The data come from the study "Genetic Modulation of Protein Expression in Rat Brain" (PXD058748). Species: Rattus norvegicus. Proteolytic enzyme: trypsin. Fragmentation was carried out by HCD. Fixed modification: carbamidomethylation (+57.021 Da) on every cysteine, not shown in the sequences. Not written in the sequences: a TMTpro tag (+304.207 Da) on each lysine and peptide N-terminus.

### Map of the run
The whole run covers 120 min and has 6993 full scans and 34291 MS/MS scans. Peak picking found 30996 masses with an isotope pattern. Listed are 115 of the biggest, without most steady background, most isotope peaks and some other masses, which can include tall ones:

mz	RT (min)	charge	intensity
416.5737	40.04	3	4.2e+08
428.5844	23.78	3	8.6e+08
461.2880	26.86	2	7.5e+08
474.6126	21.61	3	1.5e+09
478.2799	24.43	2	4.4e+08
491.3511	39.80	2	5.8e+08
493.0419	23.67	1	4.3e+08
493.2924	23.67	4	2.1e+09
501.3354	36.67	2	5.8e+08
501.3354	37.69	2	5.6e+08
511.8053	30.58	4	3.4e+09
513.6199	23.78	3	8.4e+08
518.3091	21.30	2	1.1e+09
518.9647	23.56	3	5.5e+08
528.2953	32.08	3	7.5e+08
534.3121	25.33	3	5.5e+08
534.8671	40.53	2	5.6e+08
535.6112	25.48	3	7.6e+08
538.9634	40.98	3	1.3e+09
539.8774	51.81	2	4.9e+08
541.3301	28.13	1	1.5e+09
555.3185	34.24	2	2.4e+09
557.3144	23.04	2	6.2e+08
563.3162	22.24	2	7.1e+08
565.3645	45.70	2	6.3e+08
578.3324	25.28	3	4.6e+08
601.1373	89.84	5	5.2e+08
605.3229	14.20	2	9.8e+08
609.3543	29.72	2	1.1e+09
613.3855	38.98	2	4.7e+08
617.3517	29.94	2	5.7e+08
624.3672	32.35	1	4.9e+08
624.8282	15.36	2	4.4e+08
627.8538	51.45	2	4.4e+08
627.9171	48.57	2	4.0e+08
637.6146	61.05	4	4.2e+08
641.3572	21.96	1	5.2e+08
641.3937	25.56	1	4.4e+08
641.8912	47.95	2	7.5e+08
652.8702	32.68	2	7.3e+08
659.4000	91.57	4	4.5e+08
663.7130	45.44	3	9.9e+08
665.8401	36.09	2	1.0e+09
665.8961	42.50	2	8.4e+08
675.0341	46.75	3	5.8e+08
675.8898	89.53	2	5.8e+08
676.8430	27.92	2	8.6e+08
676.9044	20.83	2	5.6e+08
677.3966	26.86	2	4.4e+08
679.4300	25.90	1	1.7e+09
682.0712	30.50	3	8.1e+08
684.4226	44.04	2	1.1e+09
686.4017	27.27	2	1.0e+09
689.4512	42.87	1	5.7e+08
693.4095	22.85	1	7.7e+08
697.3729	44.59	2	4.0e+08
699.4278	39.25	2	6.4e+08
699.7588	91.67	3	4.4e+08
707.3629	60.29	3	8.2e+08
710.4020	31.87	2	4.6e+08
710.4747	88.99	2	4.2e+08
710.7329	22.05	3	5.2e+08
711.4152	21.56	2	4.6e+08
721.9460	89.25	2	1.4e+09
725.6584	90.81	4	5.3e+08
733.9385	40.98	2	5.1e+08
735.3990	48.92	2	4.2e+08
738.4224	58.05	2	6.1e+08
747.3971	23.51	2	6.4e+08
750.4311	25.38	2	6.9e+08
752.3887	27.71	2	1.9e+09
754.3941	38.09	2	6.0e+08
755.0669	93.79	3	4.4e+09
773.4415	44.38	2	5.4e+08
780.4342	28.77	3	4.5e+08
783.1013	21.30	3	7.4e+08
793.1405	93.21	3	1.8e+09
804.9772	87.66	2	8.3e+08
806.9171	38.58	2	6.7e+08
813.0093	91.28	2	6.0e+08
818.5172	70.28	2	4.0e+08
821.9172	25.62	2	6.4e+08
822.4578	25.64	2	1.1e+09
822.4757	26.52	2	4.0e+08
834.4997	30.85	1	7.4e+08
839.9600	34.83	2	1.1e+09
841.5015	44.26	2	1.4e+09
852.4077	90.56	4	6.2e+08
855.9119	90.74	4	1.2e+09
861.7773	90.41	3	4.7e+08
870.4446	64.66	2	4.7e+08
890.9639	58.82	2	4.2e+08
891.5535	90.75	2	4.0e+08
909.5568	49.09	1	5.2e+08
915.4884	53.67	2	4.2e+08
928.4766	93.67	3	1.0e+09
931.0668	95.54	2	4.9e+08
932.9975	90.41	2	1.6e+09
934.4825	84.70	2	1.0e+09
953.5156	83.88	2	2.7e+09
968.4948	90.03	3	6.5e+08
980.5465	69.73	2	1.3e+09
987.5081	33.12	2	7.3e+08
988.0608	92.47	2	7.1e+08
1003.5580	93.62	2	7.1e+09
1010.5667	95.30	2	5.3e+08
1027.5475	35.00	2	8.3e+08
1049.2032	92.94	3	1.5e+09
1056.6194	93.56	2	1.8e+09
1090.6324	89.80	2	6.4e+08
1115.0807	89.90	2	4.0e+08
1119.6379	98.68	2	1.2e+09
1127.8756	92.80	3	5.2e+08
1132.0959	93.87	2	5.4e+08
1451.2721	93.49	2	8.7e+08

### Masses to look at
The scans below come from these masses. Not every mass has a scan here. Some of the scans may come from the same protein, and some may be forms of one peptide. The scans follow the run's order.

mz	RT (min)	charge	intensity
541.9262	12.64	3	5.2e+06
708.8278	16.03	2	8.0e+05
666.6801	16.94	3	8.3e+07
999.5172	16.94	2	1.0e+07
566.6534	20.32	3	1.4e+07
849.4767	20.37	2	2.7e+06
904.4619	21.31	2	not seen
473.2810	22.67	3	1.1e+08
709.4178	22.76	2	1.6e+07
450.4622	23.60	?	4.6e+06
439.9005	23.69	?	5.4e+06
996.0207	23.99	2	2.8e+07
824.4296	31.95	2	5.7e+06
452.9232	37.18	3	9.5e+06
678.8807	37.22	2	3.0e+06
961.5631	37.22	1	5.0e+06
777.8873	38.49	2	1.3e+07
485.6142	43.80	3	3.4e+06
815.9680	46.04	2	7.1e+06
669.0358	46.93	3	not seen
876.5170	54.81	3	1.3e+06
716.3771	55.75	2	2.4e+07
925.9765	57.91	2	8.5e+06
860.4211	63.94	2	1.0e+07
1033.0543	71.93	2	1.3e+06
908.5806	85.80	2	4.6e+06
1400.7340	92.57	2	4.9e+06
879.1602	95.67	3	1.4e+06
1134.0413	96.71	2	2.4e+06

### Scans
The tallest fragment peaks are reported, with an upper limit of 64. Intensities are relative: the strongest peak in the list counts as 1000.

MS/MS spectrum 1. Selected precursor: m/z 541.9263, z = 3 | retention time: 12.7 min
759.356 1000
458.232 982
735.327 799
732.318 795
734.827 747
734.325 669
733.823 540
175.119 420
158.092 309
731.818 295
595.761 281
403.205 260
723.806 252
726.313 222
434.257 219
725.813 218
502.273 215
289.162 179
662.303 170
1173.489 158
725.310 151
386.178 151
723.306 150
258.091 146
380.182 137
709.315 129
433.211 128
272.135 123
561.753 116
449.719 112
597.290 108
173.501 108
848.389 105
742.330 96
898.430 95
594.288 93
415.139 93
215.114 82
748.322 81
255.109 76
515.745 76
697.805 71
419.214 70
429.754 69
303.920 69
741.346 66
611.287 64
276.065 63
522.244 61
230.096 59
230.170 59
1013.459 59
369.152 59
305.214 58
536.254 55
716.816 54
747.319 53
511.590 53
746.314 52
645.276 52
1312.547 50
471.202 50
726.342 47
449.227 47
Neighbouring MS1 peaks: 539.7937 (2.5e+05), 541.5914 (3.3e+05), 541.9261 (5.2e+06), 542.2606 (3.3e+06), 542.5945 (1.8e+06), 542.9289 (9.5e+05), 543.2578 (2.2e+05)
Identified fragments:
y1 +R	175.119
y3 +GG	289.162
y4 +N	403.205
y5 +V	502.273
y6 +C	662.303
y7 +P	759.356
y7++	380.182
y8++ +R	458.232
y9++ +D	515.745
y10++ +C	595.761
b1 +E	434.257
b2 +C	594.288
b3 +D	709.315
b4++ +R	433.211
b6++ +PC	561.753
b7++ +V	611.287
y1-NH3	158.092
y2-NH3	215.114
y3-NH3	272.135
y4-NH3	386.178
y6-NH3	645.276
y7-NH3	742.330
y8-NH3	898.430
y8-NH3++	449.719
y9-NH3	1013.459
y10-NH3	1173.489
b4-NH3	848.389
b10-NH3++	716.816
precursor-NH3+++	536.254
int PC-CO	230.096
int PC	258.091
int CD	276.065
int PCVN	471.202
intact tag	305.214
Shortlist:
#1 ECDRPCVNGGR | 99%
Protein: Attractin (Atrn, Q99J86)

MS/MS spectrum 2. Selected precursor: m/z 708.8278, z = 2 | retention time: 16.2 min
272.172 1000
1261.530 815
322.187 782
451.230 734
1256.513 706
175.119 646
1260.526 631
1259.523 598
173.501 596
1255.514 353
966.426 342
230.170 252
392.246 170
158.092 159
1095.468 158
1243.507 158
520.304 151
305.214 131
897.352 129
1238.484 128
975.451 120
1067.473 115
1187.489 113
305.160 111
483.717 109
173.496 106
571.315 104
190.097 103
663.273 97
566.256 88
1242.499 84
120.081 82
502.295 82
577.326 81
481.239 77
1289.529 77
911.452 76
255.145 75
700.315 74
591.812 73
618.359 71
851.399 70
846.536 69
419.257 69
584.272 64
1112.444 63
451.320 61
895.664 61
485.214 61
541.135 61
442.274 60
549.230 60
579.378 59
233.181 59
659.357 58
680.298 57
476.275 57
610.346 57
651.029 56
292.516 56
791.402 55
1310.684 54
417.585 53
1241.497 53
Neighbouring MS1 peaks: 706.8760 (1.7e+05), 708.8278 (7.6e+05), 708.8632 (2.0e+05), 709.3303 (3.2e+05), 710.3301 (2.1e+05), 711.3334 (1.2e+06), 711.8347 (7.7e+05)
Identified fragments:
y1 +R	175.119
y2 +F	322.187
y3 +E	451.230
y4 +D	566.256
y5 +N	680.298
y7 +GC	897.352
b1 +S	392.246
b2 +Q	520.304
b3 +G	577.326
b5 +CN	851.399
b6 +D	966.426
b7 +E	1095.468
y1-NH3	158.092
y2-NH3	305.160
y4-NH3	549.230
y5-NH3	663.273
b2-H2O	502.295
a7	1067.473
precursor-NH3++	700.315
imm. F	120.081
intact tag	305.214
Shortlist:
#1 SQGCNDEFR | 99%
Protein: N-alpha-acetyltransferase 25, NatB auxiliary subunit (Naa25, Q6QI44)

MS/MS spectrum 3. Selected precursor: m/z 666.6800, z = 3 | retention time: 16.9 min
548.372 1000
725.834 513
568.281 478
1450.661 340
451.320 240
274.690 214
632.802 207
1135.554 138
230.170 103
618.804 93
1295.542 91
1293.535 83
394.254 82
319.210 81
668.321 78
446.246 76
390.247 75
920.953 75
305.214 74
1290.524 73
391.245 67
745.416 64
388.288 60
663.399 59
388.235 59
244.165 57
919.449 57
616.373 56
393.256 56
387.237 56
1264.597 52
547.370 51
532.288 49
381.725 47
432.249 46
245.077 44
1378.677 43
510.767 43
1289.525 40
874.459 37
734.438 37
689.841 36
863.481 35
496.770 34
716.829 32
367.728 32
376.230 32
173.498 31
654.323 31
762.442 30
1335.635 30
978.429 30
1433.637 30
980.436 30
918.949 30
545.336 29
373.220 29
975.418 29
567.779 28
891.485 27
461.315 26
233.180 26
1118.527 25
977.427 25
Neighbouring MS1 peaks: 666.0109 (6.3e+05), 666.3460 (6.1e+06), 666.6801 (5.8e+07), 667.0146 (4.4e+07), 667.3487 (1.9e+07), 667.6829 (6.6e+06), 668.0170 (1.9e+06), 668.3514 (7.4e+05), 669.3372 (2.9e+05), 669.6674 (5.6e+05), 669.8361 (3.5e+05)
Identified fragments:
y1 +K	451.320
y2 +P	548.372
y2++	274.690
y3 +D	663.399
y4 +A	734.438
y5 +E	863.481
y8++ +EED	618.804
b1 +R	461.315
b4 +TAE	762.442
b4++	381.725
b5 +E	891.485
b5++	446.246
b6++ +E	510.767
b7 +D	1135.554
b7++	568.281
b8 +E	1264.597
b8++	632.802
b9 +A	1335.635
b9++	668.321
b10 +D	1450.661
b10++	725.834
b2-NH3	545.336
b3-NH3	616.373
b4-NH3	745.416
b5-NH3	874.459
b7-NH3	1118.527
b10-NH3	1433.637
b10-H2O++	716.829
int ED	245.077
intact tag	305.214
Shortlist:
#1 RTAEEEDEADPK | 99%
Protein: Parathymosin (Ptms, P04550)

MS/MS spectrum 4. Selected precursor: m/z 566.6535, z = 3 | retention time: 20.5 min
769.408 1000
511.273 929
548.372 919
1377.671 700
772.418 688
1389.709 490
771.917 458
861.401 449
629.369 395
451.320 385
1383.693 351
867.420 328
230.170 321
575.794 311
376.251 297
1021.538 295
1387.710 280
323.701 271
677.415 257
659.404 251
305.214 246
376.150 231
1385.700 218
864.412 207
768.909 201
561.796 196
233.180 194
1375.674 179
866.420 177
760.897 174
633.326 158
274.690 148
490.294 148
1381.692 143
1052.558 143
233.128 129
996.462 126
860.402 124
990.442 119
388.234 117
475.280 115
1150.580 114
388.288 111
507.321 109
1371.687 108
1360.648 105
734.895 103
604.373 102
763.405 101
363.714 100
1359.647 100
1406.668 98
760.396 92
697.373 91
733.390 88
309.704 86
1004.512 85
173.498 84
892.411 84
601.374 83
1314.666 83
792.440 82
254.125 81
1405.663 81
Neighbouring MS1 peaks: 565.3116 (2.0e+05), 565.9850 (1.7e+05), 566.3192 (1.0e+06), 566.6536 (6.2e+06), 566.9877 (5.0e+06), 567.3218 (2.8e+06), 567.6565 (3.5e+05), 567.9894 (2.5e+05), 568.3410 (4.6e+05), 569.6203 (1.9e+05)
Identified fragments:
y1 +K	451.320
y2 +P	548.372
y2++	274.690
y3 +E	677.415
y4 +D	792.440
y6 +PY	1052.558
b1 +A	376.251
b2 +N	490.294
b3++ +R	323.701
b6 +PYD	1021.538
b6++	511.273
b7 +E	1150.580
b7++	575.794
y3-H2O	659.404
b3-NH3	629.369
b4-NH3++	363.714
b6-NH3	1004.512
int PYD	376.150
intact tag	305.214
Shortlist:
#1 ANRPYDEPK | 99%
Protein: Calretinin (Calb2, P47728)

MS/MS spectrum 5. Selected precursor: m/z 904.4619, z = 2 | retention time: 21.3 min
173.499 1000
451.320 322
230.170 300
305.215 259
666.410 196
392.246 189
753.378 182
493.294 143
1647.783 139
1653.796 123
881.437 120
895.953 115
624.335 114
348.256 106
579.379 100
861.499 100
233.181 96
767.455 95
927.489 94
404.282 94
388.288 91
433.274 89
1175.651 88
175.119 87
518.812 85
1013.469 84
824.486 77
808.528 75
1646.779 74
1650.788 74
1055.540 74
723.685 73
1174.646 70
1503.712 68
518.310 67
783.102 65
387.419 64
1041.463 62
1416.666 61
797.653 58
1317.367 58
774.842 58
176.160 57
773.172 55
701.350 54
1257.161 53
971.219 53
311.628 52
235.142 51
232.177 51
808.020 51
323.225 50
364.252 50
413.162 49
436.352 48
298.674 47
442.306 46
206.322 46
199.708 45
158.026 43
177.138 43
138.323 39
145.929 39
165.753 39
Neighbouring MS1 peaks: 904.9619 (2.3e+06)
Identified fragments:
y1 +K	451.320
y2 +Q	579.379
y3 +S	666.410
y4 +T	767.455
y5 +C	927.489
y6 +Q	1055.540
y9 +TME	1416.666
b1 +S	392.246
b2 +T	493.294
b3 +M	624.335
b4 +E	753.378
b5 +Q	881.437
b6 +C	1041.463
a1	364.252
a6	1013.469
precursor-NH3++	895.953
intact tag	305.215
Shortlist:
#1 STMEQCTSQK | 99%
Protein: WASH complex subunit 5 (Washc5, A0A8I6AFP0)

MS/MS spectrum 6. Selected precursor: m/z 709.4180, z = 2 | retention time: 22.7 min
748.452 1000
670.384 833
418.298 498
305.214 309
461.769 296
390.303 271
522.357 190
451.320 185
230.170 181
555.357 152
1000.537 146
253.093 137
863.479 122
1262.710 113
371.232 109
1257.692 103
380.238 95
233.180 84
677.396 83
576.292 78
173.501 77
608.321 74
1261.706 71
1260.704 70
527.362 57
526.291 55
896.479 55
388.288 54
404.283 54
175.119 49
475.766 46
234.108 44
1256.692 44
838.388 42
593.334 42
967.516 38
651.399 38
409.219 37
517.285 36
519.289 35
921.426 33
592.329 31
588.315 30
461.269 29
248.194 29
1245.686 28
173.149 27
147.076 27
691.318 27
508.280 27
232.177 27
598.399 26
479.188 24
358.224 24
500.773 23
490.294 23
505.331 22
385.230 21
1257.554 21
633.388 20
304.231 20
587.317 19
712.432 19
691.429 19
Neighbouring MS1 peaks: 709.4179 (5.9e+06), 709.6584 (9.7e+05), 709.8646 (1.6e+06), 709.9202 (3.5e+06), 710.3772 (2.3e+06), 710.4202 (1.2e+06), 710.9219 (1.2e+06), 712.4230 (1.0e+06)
Identified fragments:
y1 +K	451.320
y2 +A	522.357
y3 +E	651.399
y4 +P	748.452
y5 +D	863.479
y6 +H	1000.537
y6++	500.773
b1 +I	418.298
b2 +H	555.357
b3 +D	670.384
b5 +PE	896.479
b6 +A	967.516
y2-NH3	505.331
y3-H2O	633.388
a1	390.303
a2	527.362
int HD	253.093
int HDPE	479.188
intact tag	305.214
Shortlist:
#1 IHDPEAK | 95%
Protein: A-type potassium channel modulatory protein DPP6 (Dpp6, P46101)

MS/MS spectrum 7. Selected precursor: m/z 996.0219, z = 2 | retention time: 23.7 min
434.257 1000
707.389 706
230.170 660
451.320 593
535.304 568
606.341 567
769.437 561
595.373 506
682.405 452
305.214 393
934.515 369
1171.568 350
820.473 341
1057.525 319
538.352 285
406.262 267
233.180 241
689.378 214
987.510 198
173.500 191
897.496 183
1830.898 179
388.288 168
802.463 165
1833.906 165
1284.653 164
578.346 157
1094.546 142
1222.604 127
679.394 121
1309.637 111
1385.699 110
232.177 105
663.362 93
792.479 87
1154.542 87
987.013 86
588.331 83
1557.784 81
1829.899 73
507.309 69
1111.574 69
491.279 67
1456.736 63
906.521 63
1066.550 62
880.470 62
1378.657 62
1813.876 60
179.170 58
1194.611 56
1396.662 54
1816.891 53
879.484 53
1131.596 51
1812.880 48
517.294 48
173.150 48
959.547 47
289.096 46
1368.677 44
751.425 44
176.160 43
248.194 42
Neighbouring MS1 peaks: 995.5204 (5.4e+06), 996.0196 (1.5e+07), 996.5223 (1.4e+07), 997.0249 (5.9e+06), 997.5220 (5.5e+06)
Identified fragments:
y1 +K	451.320
y2 +S	538.352
y3 +G	595.373
y4 +S	682.405
y5 +S	769.437
y6 +Q	897.496
y7 +C	1057.525
y8 +N	1171.568
y9 +L	1284.653
y10 +T	1385.699
y11 +A	1456.736
y12 +T	1557.784
b1 +E	434.257
b2 +T	535.304
b3 +A	606.341
b4 +T	707.389
b5 +L	820.473
b6 +N	934.515
b7 +C	1094.546
b8 +Q	1222.604
b9 +S	1309.637
b10 +S	1396.662
y5-H2O	751.425
y6-H2O	879.484
y6-NH3	880.470
y8-NH3	1154.542
y10-NH3	1368.677
b2-H2O	517.294
b3-H2O	588.331
b4-H2O	689.378
b5-H2O	802.463
b10-H2O	1378.657
a1	406.262
a2	507.309
a3	578.346
a4	679.394
a5	792.479
a6	906.521
a7	1066.550
a8	1194.611
precursor-H2O++	987.013
precursor-NH3++	987.510
int CQ	289.096
intact tag	305.214
Shortlist:
#1 ETATLNCQSSGSK | 90%

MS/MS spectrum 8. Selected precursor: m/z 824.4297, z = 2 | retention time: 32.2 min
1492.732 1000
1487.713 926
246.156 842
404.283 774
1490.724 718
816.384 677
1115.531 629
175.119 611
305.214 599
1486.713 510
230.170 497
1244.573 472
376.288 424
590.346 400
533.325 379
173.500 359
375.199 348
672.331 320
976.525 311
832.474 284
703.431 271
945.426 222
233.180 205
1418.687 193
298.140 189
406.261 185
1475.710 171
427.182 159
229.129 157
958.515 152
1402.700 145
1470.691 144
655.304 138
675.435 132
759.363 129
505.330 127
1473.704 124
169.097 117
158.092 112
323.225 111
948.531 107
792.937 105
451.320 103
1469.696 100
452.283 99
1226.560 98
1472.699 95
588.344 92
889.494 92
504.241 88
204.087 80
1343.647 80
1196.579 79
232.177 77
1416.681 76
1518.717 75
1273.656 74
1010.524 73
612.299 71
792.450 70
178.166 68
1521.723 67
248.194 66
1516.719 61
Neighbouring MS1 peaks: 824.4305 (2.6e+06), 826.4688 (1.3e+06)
Identified fragments:
y1 +R	175.119
y2 +A	246.156
y3 +E	375.199
y4 +E	504.241
y6 +PA	672.331
y7 +S	759.363
y8 +G	816.384
y9 +E	945.426
y11 +GI	1115.531
y12 +E	1244.573
b1 +V	404.283
b2 +E	533.325
b3 +G	590.346
b4 +I	703.431
b5 +E	832.474
b6 +G	889.494
b7 +S	976.525
b10 +PAE	1273.656
b11 +E	1402.700
y1-NH3	158.092
y2-NH3	229.129
y6-NH3	655.304
y12-H2O	1226.560
b7-H2O	958.515
a1	376.288
a2	505.330
a4	675.435
a7	948.531
int PA	169.097
int PAE	298.140
int PAEE	427.182
intact tag	305.214
Shortlist:
#1 VEGIEGSPAEEAR | 99%
Protein: Lipopolysaccharide-responsive and beige-like anchor protein (Lrba, A0A0G2JYR4)

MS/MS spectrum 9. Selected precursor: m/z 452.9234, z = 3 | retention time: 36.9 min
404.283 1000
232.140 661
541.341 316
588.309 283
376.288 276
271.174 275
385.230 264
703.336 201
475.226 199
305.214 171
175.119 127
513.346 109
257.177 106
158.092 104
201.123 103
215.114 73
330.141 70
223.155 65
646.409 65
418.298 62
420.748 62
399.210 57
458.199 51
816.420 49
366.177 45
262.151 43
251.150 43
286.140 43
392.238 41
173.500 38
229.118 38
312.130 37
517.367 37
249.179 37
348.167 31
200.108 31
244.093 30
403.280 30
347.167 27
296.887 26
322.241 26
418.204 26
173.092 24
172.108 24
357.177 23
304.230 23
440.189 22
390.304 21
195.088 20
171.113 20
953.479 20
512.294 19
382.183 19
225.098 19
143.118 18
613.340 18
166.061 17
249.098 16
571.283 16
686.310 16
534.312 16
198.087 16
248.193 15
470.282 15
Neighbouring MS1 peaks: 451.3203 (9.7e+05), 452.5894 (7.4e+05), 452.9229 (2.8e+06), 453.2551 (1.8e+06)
Identified fragments:
y1 +R	175.119
y2 +G	232.140
y3 +D	347.167
y4 +A	418.204
y5 +G	475.226
y6 +I	588.309
y7 +D	703.336
y8 +I	816.420
y9 +H	953.479
b1 +V	404.283
b2 +H	541.341
b2++	271.174
b4++ +ID	385.230
b6++ +IG	470.282
y1-NH3	158.092
y2-NH3	215.114
y3-NH3	330.141
y5-NH3	458.199
y6-NH3	571.283
y7-NH3	686.310
a1	376.288
a2	513.346
int IG-CO	143.118
int IG	171.113
int ID-CO	201.123
int HI-CO	223.155
int ID	229.118
int GAD	244.093
int HI	251.150
int DIG	286.140
int DIGA	357.177
int HID	366.177
intact tag	305.214
Shortlist:
#1 VHIDIGADGR | 99%
Protein: Heterogeneous nuclear ribonucleoprotein H3 (Hnrnph3, D4ABK7)

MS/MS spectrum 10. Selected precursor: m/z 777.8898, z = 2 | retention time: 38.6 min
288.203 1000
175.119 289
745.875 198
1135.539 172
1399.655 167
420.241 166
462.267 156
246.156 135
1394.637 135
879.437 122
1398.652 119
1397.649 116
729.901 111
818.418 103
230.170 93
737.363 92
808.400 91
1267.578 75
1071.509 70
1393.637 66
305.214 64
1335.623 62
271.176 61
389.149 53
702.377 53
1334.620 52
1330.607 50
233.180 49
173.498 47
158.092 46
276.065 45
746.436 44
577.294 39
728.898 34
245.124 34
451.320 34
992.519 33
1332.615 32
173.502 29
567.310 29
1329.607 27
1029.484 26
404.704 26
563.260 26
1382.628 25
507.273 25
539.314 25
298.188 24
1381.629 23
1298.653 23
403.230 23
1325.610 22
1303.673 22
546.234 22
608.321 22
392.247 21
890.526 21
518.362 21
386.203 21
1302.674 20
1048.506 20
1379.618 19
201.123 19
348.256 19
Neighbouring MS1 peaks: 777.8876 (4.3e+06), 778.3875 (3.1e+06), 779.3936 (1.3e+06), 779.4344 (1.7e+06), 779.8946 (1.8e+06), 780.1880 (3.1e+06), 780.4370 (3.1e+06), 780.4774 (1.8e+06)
Identified fragments:
y1 +R	175.119
y2 +I	288.203
y3 +D	403.230
y4 +C	563.260
y7 +AAI	818.418
y9 +TE	1048.506
y10 +S	1135.539
b1 +D	420.241
b2 +S	507.273
b3 +T	608.321
b4 +E	737.363
b5 +A	808.400
b6 +A	879.437
b7 +I	992.519
b9 +CD	1267.578
y1-NH3	158.092
y2-NH3	271.176
y3-NH3	386.203
y4-NH3	546.234
a1	392.247
int CD	276.065
int ICD	389.149
intact tag	305.214
Shortlist:
#1 DSTEAAICDIR | 99%
Protein: Multivesicular body subunit 12B (Mvb12b, A0ABK0L6V2)

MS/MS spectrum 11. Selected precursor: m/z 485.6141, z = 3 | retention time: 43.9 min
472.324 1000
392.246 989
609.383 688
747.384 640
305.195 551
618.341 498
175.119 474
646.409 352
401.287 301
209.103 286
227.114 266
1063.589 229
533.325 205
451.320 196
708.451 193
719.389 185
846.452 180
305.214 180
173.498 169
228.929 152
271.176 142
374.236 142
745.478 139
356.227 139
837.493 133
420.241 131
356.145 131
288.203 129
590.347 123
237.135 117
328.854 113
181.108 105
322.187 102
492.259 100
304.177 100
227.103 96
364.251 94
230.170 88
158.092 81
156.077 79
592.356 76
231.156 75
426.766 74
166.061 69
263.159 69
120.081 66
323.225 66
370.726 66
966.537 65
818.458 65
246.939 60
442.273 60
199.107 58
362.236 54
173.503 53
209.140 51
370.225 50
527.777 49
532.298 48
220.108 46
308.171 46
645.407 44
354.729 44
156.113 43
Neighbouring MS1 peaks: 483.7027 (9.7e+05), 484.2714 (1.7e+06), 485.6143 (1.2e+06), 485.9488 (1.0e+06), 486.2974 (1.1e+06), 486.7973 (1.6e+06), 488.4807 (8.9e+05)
Identified fragments:
y1 +R	175.119
y2 +L	288.203
y3 +L	401.287
y4 +A	472.324
y5 +H	609.383
y5++	305.195
y6 +V	708.451
y6++	354.729
y7 +E	837.493
y8 +E	966.537
y9 +P	1063.589
y9++	532.298
b1 +S	392.246
b3 +PE	618.341
b4 +E	747.384
b5 +V	846.452
b6++ +H	492.259
b7++ +A	527.777
y1-NH3	158.092
y2-NH3	271.176
y5-NH3	592.356
a1	364.251
a3	590.347
a4	719.389
a5	818.458
int HA-CO	181.108
int PE-CO	199.107
int HA	209.103
int VH-CO	209.140
int PE	227.103
int VH	237.135
int VHA	308.171
int HAL	322.187
int PEE	356.145
intact tag	305.214
Shortlist:
#1 SPEEVHALLR | 99%
Protein: Dpy-19 like C-mannosyltransferase 3 (Dpy19l3, D4A9G5)

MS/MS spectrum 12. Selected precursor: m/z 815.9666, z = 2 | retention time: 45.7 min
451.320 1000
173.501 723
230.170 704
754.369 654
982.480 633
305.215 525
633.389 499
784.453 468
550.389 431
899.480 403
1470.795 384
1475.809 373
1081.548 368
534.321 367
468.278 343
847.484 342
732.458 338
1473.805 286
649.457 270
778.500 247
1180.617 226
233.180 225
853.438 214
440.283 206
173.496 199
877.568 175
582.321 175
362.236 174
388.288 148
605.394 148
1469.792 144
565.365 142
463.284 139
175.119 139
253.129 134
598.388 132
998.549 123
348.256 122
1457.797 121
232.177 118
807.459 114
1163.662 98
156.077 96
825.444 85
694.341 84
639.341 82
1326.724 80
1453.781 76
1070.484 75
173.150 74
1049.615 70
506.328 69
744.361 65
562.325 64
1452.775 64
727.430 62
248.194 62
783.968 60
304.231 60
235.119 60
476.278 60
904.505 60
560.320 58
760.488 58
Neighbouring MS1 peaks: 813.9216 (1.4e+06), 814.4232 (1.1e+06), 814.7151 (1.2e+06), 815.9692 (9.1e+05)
Identified fragments:
y1 +K	451.320
y2 +V	550.389
y3 +V	649.457
y4 +E	778.500
y5 +V	877.568
y7 +GD	1049.615
y8 +N	1163.662
b1 +Y	468.278
b2 +N	582.321
b3 +G	639.341
b4 +D	754.369
b5 +V	853.438
b6 +E	982.480
b7 +V	1081.548
b8 +V	1180.617
y4-H2O	760.488
a1	440.283
a5	825.444
precursor-NH3++	807.459
intact tag	305.215
Shortlist:
#1 YNGDVEVVK | 99%
Protein: LIM domain 7 (Lmo7, A0ABK0LP56)

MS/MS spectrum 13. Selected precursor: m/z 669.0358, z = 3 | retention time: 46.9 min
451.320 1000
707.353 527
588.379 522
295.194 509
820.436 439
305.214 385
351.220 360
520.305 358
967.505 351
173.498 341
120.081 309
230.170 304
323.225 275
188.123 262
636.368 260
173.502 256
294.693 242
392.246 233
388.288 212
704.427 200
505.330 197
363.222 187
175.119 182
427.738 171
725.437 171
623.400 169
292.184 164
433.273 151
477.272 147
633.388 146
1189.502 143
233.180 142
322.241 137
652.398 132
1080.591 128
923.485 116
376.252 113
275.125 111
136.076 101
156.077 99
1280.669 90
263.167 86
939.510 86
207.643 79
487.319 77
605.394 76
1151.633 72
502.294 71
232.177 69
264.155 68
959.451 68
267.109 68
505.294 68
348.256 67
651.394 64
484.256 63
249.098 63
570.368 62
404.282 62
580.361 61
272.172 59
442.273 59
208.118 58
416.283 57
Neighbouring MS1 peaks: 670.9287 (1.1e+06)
Identified fragments:
y1 +K	451.320
y2 +H	588.379
y2++	294.693
y3 +H	725.437
y3++	363.222
b1 +A	376.252
b2 +E	505.294
b4 +SD	707.353
b5 +L	820.436
b6 +F	967.505
b7 +L	1080.591
b8 +A	1151.633
b9 +E	1280.669
y2-H2O	570.368
a1	348.256
a6	939.510
imm. F	120.081
intact tag	305.214
Shortlist:
#1 AESDLFLAEHHK | 99%
Protein: Lipopolysaccharide-responsive and beige-like anchor protein (Lrba, A0A0G2JYR4)

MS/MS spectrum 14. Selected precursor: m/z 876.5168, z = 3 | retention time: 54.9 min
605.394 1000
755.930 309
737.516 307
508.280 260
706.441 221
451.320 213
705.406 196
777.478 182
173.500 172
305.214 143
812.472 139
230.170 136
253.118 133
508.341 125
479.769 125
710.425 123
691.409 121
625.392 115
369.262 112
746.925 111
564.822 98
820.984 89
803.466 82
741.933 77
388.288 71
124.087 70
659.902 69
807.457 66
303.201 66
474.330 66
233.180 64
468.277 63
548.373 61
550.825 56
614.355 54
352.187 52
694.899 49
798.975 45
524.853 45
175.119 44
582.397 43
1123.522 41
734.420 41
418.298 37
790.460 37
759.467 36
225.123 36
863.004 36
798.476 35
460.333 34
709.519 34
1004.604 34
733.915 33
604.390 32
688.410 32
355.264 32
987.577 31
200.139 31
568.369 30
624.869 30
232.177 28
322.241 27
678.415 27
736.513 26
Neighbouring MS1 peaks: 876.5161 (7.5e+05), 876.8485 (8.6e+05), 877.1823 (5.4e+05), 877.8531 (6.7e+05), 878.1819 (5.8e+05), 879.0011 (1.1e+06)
Identified fragments:
y1 +K	451.320
y2 +G	508.341
y3 +P	605.394
y3++	303.201
y4 +T	706.441
y5 +A	777.478
y7 +QV	1004.604
b1 +K	737.516
b1++	369.262
b3++ +PL	474.330
b4++ +T	524.853
b5++ +S	568.369
b6++ +N	625.392
b7++ +C	705.406
b8++ +T	755.930
b9++ +I	812.472
y5-H2O	759.467
y7-NH3	987.577
b8-H2O++	746.925
b9-H2O++	803.466
a1	709.519
intact tag	305.214
Shortlist:
#1 KPLTSNCTIQVATPGK | 99%
Protein: WD repeat-containing protein 43 (Wdr43, G3V920)

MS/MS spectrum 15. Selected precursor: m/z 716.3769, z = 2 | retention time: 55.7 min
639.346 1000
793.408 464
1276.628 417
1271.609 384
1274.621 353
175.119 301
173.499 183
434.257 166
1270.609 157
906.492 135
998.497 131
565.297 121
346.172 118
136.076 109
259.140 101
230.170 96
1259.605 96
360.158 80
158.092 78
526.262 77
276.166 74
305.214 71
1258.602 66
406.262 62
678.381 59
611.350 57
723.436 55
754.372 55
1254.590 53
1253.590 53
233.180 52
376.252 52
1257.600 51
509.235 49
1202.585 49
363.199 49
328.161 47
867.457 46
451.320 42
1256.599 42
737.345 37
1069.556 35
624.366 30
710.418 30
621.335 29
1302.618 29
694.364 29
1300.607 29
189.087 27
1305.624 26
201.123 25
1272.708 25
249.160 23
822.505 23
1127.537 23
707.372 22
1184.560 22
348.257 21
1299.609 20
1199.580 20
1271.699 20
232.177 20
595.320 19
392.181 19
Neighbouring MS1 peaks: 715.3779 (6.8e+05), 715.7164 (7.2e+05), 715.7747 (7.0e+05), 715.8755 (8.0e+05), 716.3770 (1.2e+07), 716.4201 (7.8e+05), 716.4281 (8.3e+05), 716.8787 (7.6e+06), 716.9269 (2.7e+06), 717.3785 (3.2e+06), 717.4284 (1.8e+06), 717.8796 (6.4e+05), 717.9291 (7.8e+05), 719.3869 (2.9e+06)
Identified fragments:
y1 +R	175.119
y2 +T	276.166
y3 +S	363.199
y4 +Y	526.262
y5 +I	639.346
y6 +D	754.372
y7 +I	867.457
y8 +M	998.497
b1 +E	434.257
b2 +M	565.297
b3 +I	678.381
b4 +D	793.408
b5 +I	906.492
b6 +Y	1069.556
y1-NH3	158.092
y2-NH3	259.140
y3-NH3	346.172
y4-NH3	509.235
y5-H2O	621.335
y6-NH3	737.345
a1	406.262
precursor-H2O++	707.372
int ST	189.087
int MID	360.158
int DIY	392.181
imm. Y	136.076
intact tag	305.214
Shortlist:
#1 EMIDIYSTR | 99%
Protein: 26S proteasome non-ATPase regulatory subunit 3 (Psmd3, A6HIT6)

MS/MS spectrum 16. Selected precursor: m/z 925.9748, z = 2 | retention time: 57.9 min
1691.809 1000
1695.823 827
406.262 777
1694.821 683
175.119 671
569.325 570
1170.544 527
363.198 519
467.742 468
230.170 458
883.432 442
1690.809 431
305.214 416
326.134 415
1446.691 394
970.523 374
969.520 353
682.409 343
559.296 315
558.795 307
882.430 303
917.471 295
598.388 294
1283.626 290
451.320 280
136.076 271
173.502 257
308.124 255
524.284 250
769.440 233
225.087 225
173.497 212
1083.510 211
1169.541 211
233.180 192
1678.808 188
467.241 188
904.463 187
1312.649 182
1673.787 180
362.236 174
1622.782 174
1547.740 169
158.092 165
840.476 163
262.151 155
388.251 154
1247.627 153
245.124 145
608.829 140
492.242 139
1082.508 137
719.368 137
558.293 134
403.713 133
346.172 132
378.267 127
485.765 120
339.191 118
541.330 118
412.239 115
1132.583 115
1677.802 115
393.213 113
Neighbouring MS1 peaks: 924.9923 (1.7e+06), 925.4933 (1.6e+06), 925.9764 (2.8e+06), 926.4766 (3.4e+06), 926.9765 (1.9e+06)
Identified fragments:
y1 +R	175.119
y2 +S	262.151
y3 +T	363.198
y4 +E	492.242
y6 +NL	719.368
y7 +Y	882.430
y9 +AE	1082.508
y10 +S	1169.541
b1 +T	406.262
b2 +Y	569.325
b3 +L	682.409
b4 +S	769.440
b5 +A	840.476
b6 +E	969.520
b7 +Y	1132.583
y1-NH3	158.092
y2-NH3	245.124
y3-NH3	346.172
a1	378.267
a2	541.330
precursor-NH3++	917.471
imm. Y	136.076
intact tag	305.214
b6 isotope	970.523
Shortlist:
#1 TYLSAEYNLETSR | 99%
Protein: SLIT-ROBO Rho GTPase activating protein 3 (Srgap3, A0A8I6GHT9)

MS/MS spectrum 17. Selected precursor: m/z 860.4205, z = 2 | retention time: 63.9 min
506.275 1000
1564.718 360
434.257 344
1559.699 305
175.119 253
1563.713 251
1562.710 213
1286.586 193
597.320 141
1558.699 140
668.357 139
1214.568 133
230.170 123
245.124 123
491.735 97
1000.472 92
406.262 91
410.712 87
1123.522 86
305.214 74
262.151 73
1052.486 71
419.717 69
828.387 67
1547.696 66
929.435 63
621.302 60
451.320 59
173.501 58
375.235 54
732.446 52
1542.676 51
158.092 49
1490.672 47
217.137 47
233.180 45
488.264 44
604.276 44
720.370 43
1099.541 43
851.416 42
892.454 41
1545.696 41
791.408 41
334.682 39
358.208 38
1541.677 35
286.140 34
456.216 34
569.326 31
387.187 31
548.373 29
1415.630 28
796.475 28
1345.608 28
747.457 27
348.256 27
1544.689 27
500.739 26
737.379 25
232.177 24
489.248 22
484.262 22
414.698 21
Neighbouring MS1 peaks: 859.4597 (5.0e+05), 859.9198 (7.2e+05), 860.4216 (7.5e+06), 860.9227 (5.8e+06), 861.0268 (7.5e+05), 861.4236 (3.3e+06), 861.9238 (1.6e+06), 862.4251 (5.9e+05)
Identified fragments:
y1 +R	175.119
y2 +S	262.151
y3 +I	375.235
y4 +M	506.275
y5 +D	621.302
y6 +V	720.370
y7 +A	791.408
y8 +T	892.454
y9 +C	1052.486
y10 +A	1123.522
y11 +Y	1286.586
b1 +E	434.257
b2 +Y	597.320
b3 +A	668.357
b4 +C	828.387
b5 +T	929.435
b6 +A	1000.472
b7 +V	1099.541
b8 +D	1214.568
b9 +M	1345.608
y1-NH3	158.092
y2-NH3	245.124
y3-NH3	358.208
y4-H2O	488.264
y4-NH3	489.248
y5-NH3	604.276
a1	406.262
a2	569.326
precursor-H2O++	851.416
int AVD	286.140
int TAVD	387.187
intact tag	305.214
Shortlist:
#1 EYACTAVDMISR | 99%
Protein: Glycerol-3-phosphate dehydrogenase, mitochondrial (Gpd2, P35571)

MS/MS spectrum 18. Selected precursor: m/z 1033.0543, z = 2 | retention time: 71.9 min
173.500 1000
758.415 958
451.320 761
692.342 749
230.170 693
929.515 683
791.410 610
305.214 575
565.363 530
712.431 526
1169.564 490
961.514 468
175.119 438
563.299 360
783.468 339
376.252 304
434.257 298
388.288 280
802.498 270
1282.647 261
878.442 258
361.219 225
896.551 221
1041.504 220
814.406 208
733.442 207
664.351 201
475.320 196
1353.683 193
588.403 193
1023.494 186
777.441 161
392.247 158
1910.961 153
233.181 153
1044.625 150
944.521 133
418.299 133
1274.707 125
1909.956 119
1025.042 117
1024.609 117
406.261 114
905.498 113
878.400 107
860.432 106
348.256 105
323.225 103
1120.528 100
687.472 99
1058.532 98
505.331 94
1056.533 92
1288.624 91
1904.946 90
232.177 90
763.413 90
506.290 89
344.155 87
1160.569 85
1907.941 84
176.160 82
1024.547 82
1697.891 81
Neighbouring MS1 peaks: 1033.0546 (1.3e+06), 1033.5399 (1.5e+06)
Identified fragments:
y1 +K	451.320
y2 +N	565.363
y3 +F	712.431
y4 +A	783.468
y5 +L	896.551
y6 +Q	1024.609
y8 +SY	1274.707
b1 +E	434.257
b2 +E	563.299
b3 +E	692.342
b4 +V	791.410
b5 +S	878.442
b6 +Y	1041.504
b7 +Q	1169.564
b8 +L	1282.647
b9 +A	1353.683
b5-H2O	860.432
b6-H2O	1023.494
a1	406.261
a3	664.351
a4	763.413
precursor-NH3++	1024.547
intact tag	305.214
precursor-NH3++ isotope	1025.042
Shortlist:
#1 EEEVSYQLAFNK | 99%
Protein: Exocyst complex component 1 (Exoc1, A0A8I5ZLJ5)

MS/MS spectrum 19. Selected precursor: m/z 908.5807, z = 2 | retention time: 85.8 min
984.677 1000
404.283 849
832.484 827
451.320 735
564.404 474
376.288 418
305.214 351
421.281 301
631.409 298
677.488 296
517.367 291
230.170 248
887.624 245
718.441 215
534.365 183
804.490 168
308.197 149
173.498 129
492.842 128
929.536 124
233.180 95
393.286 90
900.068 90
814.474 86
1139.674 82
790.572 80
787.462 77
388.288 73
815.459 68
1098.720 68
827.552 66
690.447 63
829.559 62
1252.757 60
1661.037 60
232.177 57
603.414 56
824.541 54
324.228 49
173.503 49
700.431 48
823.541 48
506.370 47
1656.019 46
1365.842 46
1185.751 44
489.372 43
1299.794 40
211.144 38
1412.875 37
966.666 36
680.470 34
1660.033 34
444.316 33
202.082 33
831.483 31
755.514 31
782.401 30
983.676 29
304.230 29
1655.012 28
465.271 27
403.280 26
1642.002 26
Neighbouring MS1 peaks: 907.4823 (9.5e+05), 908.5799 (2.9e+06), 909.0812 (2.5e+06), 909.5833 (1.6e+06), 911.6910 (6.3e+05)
Identified fragments:
y1 +K	451.320
y2 +I	564.404
y3 +I	677.488
y4 +L	790.572
y5 +P	887.624
y5++	444.316
y6 +P	984.677
y6++	492.842
y7 +N	1098.720
y8 +S	1185.751
y9 +N	1299.794
y10 +L	1412.875
b1 +V	404.283
b2 +L	517.367
b3 +N	631.409
b4 +S	718.441
b5 +N	832.484
b6 +P	929.536
b8 +PL	1139.674
b9 +I	1252.757
b10 +I	1365.842
b4-H2O	700.431
b5-H2O	814.474
b5-NH3	815.459
a1	376.288
a2	489.372
a3	603.414
a4	690.447
a5	804.490
precursor-NH3++	900.068
int NS	202.082
int PL	211.144
int PPL	308.197
int PLI	324.228
int PPLI	421.281
int PPLII	534.365
intact tag	305.214
Shortlist:
#1 VLNSNPPLIIK | 99%
Protein: Nucleoporin NDC1 (Ndc1, Q6AXN4)

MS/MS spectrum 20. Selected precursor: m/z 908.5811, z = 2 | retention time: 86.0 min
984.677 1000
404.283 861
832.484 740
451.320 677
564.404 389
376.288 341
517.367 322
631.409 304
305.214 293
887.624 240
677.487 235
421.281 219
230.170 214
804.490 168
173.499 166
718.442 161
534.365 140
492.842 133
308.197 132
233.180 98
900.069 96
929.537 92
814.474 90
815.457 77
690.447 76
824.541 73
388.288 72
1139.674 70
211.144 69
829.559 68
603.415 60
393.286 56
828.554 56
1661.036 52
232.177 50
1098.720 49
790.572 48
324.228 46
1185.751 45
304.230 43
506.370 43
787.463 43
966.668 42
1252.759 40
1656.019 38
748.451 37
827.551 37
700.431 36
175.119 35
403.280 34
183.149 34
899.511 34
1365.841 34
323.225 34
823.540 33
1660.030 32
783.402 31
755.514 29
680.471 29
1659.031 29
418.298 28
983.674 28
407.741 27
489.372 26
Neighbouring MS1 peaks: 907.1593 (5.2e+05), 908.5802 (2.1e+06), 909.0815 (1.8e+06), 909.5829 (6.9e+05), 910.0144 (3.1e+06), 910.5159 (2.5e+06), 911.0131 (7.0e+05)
The same precursor as scan 19 and at about the same time. The peaks in common include that scan's y2, y3, y4, y5, y6, y6++, y7 and y8.
Identified fragments:
y1 +K	451.320
y2 +I	564.404
y3 +I	677.487
y4 +L	790.572
y5 +P	887.624
y6 +P	984.677
y6++	492.842
y7 +N	1098.720
y8 +S	1185.751
b1 +V	404.283
b2 +L	517.367
b3 +N	631.409
b4 +S	718.442
b5 +N	832.484
b6 +P	929.537
b8 +PL	1139.674
b9 +I	1252.759
b10 +I	1365.841
b4-H2O	700.431
b5-H2O	814.474
b5-NH3	815.457
a1	376.288
a2	489.372
a3	603.415
a4	690.447
a5	804.490
precursor-NH3++	900.069
int PL-CO	183.149
int PL	211.144
int PPL	308.197
int PLI	324.228
int PPLI	421.281
int PPLII	534.365
intact tag	305.214
Shortlist:
#1 VLNSNPPLIIK | 99%
Protein: Nucleoporin NDC1 (Ndc1, Q6AXN4)

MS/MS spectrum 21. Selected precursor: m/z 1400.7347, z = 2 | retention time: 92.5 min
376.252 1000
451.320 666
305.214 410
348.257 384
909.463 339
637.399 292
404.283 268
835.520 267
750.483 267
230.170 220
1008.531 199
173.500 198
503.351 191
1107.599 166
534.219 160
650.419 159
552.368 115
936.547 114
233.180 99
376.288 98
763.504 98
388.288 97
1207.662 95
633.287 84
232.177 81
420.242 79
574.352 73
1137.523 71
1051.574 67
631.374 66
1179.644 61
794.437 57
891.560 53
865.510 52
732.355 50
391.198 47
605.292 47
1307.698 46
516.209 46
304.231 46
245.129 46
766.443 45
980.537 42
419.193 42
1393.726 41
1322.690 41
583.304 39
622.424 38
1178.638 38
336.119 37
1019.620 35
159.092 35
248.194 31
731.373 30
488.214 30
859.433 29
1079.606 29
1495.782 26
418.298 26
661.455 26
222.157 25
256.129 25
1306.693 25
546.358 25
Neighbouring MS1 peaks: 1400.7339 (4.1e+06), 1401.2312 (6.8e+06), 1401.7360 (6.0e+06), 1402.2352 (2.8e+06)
Identified fragments:
y1 +K	451.320
y2 +W	637.399
y3 +L	750.483
y4 +D	865.510
y5 +A	936.547
y6 +D	1051.574
y8 +GV	1207.662
y9 +D	1322.690
y10 +A	1393.726
b1 +A	376.252
b3 +PT	574.352
b4 +G	631.374
b5 +Y	794.437
b6 +D	909.463
b7 +V	1008.531
b8 +V	1107.599
b9 +A	1178.638
b10 +Q	1306.693
a1	348.257
a3	546.358
a5	766.443
a7	980.537
a8	1079.606
int PTG	256.129
int GYD	336.119
int PTGY	419.193
int PTGYD	534.219
int PTGYDV	633.287
imm. W	159.092
intact tag	305.214
Shortlist:
#1 APTGYDVVAQTADGVDADLWK | 99%
Protein: Multivesicular body subunit 12B (Mvb12b, A0ABK0L6V2)

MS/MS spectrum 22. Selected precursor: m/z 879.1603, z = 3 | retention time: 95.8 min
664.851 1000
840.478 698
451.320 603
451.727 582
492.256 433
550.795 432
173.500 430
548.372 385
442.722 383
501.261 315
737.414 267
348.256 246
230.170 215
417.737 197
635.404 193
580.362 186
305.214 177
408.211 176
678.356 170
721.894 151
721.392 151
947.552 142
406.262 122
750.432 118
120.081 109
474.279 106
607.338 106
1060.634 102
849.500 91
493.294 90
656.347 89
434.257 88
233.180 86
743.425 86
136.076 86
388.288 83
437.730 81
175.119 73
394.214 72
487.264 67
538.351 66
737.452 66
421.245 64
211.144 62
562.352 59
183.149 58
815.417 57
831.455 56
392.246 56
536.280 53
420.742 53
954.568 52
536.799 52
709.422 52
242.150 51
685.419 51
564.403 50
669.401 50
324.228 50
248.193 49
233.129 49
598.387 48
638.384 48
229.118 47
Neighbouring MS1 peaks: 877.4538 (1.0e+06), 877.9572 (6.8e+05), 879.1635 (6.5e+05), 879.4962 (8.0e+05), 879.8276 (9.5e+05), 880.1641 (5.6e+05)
Identified fragments:
y1 +K	451.320
y2 +E	580.362
y3 +Y	743.425
y4 +P	840.478
y4++	420.742
b4	678.356
b5 +H	815.417
b5++	408.211
b6++ +S	451.727
b7++ +V	501.261
b8++ +V	550.795
b9++ +L	607.338
b10++ +D	664.851
b11++ +L	721.392
y2-H2O	562.352
b6-H2O++	442.722
b7-H2O++	492.256
int IP-CO	183.149
int IP	211.144
int LD	229.118
int LQ	242.150
imm. Y	136.076
intact tag	305.214
b11++ isotope	721.894
Shortlist:
#1 NMGAHSVVLDLLQIPYEK | 99%
Protein: Inositol 1,4,5-trisphosphate-gated calcium channel ITPR2 (Itpr2, P29995)
Another precursor seems to contribute: TSPFPILLSFENHVDSPK [z=3] - b2 493.294, y2 548.372, y3 635.404, b4 737.414, y4 750.432, y5 849.500, b6 947.552, b7 1060.634

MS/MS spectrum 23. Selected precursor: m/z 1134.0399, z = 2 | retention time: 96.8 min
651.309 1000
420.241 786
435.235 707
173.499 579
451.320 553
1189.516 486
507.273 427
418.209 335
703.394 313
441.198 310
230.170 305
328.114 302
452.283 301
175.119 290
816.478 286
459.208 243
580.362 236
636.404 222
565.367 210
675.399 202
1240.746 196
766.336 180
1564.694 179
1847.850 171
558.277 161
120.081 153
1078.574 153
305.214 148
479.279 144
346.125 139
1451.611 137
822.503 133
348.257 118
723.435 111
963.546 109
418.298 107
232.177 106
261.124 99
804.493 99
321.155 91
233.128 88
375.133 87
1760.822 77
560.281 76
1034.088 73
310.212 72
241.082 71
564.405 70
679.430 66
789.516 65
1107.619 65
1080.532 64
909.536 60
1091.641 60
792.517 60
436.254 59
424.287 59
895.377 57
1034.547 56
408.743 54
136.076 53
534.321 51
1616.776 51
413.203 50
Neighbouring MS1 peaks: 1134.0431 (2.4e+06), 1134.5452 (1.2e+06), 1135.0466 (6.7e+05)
Identified fragments:
y1 +R	175.119
y3 +PY	435.235
y5 +SE	651.309
y6 +D	766.336
y7 +E	895.377
y9 +FF	1189.516
y11 +FD	1451.611
y12 +L	1564.694
y14 +PV	1760.822
y15 +S	1847.850
b1 +D	420.241
b2 +S	507.273
b4 +PV	703.394
b5 +L	816.478
b6 +F	963.546
b7 +D	1078.574
b11	1616.776
y2-NH3	321.155
y3-NH3	418.209
a2	479.279
a4	675.399
int PY-CO	233.128
int PY	261.124
int PVL	310.212
imm. F	120.081
imm. Y	136.076
intact tag	305.214
Shortlist:
#1 DSPVLFDFFEDSEPYR | 99%
Protein: Histidine-rich glycoprotein (Hrgl1, A6JS41)

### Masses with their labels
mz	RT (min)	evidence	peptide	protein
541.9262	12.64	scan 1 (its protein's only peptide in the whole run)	ECDRPCVNGGR	Atrn (rests on one peptide)
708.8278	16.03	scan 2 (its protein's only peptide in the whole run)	SQGCNDEFR	Naa25 (rests on one peptide)
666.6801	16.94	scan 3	RTAEEEDEADPK	Ptms
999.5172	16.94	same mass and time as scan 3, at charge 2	RTAEEEDEADPK	Ptms
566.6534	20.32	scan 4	ANRPYDEPK	Calb2
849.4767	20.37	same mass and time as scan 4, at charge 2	ANRPYDEPK	Calb2
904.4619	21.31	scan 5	STMEQCTSQK	Washc5
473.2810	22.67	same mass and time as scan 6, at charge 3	IHDPEAK	Dpp6
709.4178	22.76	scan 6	IHDPEAK	Dpp6
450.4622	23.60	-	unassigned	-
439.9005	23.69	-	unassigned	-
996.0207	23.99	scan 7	ETATLNCQSSGSK	-
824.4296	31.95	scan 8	VEGIEGSPAEEAR	Lrba
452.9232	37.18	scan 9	VHIDIGADGR	Hnrnph3
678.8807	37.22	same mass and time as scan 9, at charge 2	VHIDIGADGR	Hnrnph3
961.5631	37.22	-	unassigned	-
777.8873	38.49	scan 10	DSTEAAICDIR	Mvb12b
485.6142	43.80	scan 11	SPEEVHALLR	Dpy19l3
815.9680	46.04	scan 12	YNGDVEVVK	Lmo7
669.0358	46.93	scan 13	AESDLFLAEHHK	Lrba
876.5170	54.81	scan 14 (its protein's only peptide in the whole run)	KPLTSNCTIQVATPGK	Wdr43 (rests on one peptide)
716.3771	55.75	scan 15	EMIDIYSTR	Psmd3
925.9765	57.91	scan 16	TYLSAEYNLETSR	Srgap3
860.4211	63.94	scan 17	EYACTAVDMISR	Gpd2
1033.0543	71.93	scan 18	EEEVSYQLAFNK	Exoc1
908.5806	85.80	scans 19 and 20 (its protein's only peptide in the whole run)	VLNSNPPLIIK	Ndc1 (rests on one peptide)
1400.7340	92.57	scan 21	APTGYDVVAQTADGVDADLWK	Mvb12b
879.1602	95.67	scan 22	NMGAHSVVLDLLQIPYEK	Itpr2
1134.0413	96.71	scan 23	DSPVLFDFFEDSEPYR	Hrgl1

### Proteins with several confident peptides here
- Scans 8 and 13: 2 peptides of Lipopolysaccharide-responsive and beige-like anchor protein (Lrba, A0A0G2JYR4). These scans cover residues 394-405 and 1112-1124 of its 2883 residues.
- Scans 10 and 21: 2 peptides of Multivesicular body subunit 12B (Mvb12b, A0ABK0L6V2). These scans cover residues 64-84 and 156-166 of its 321 residues.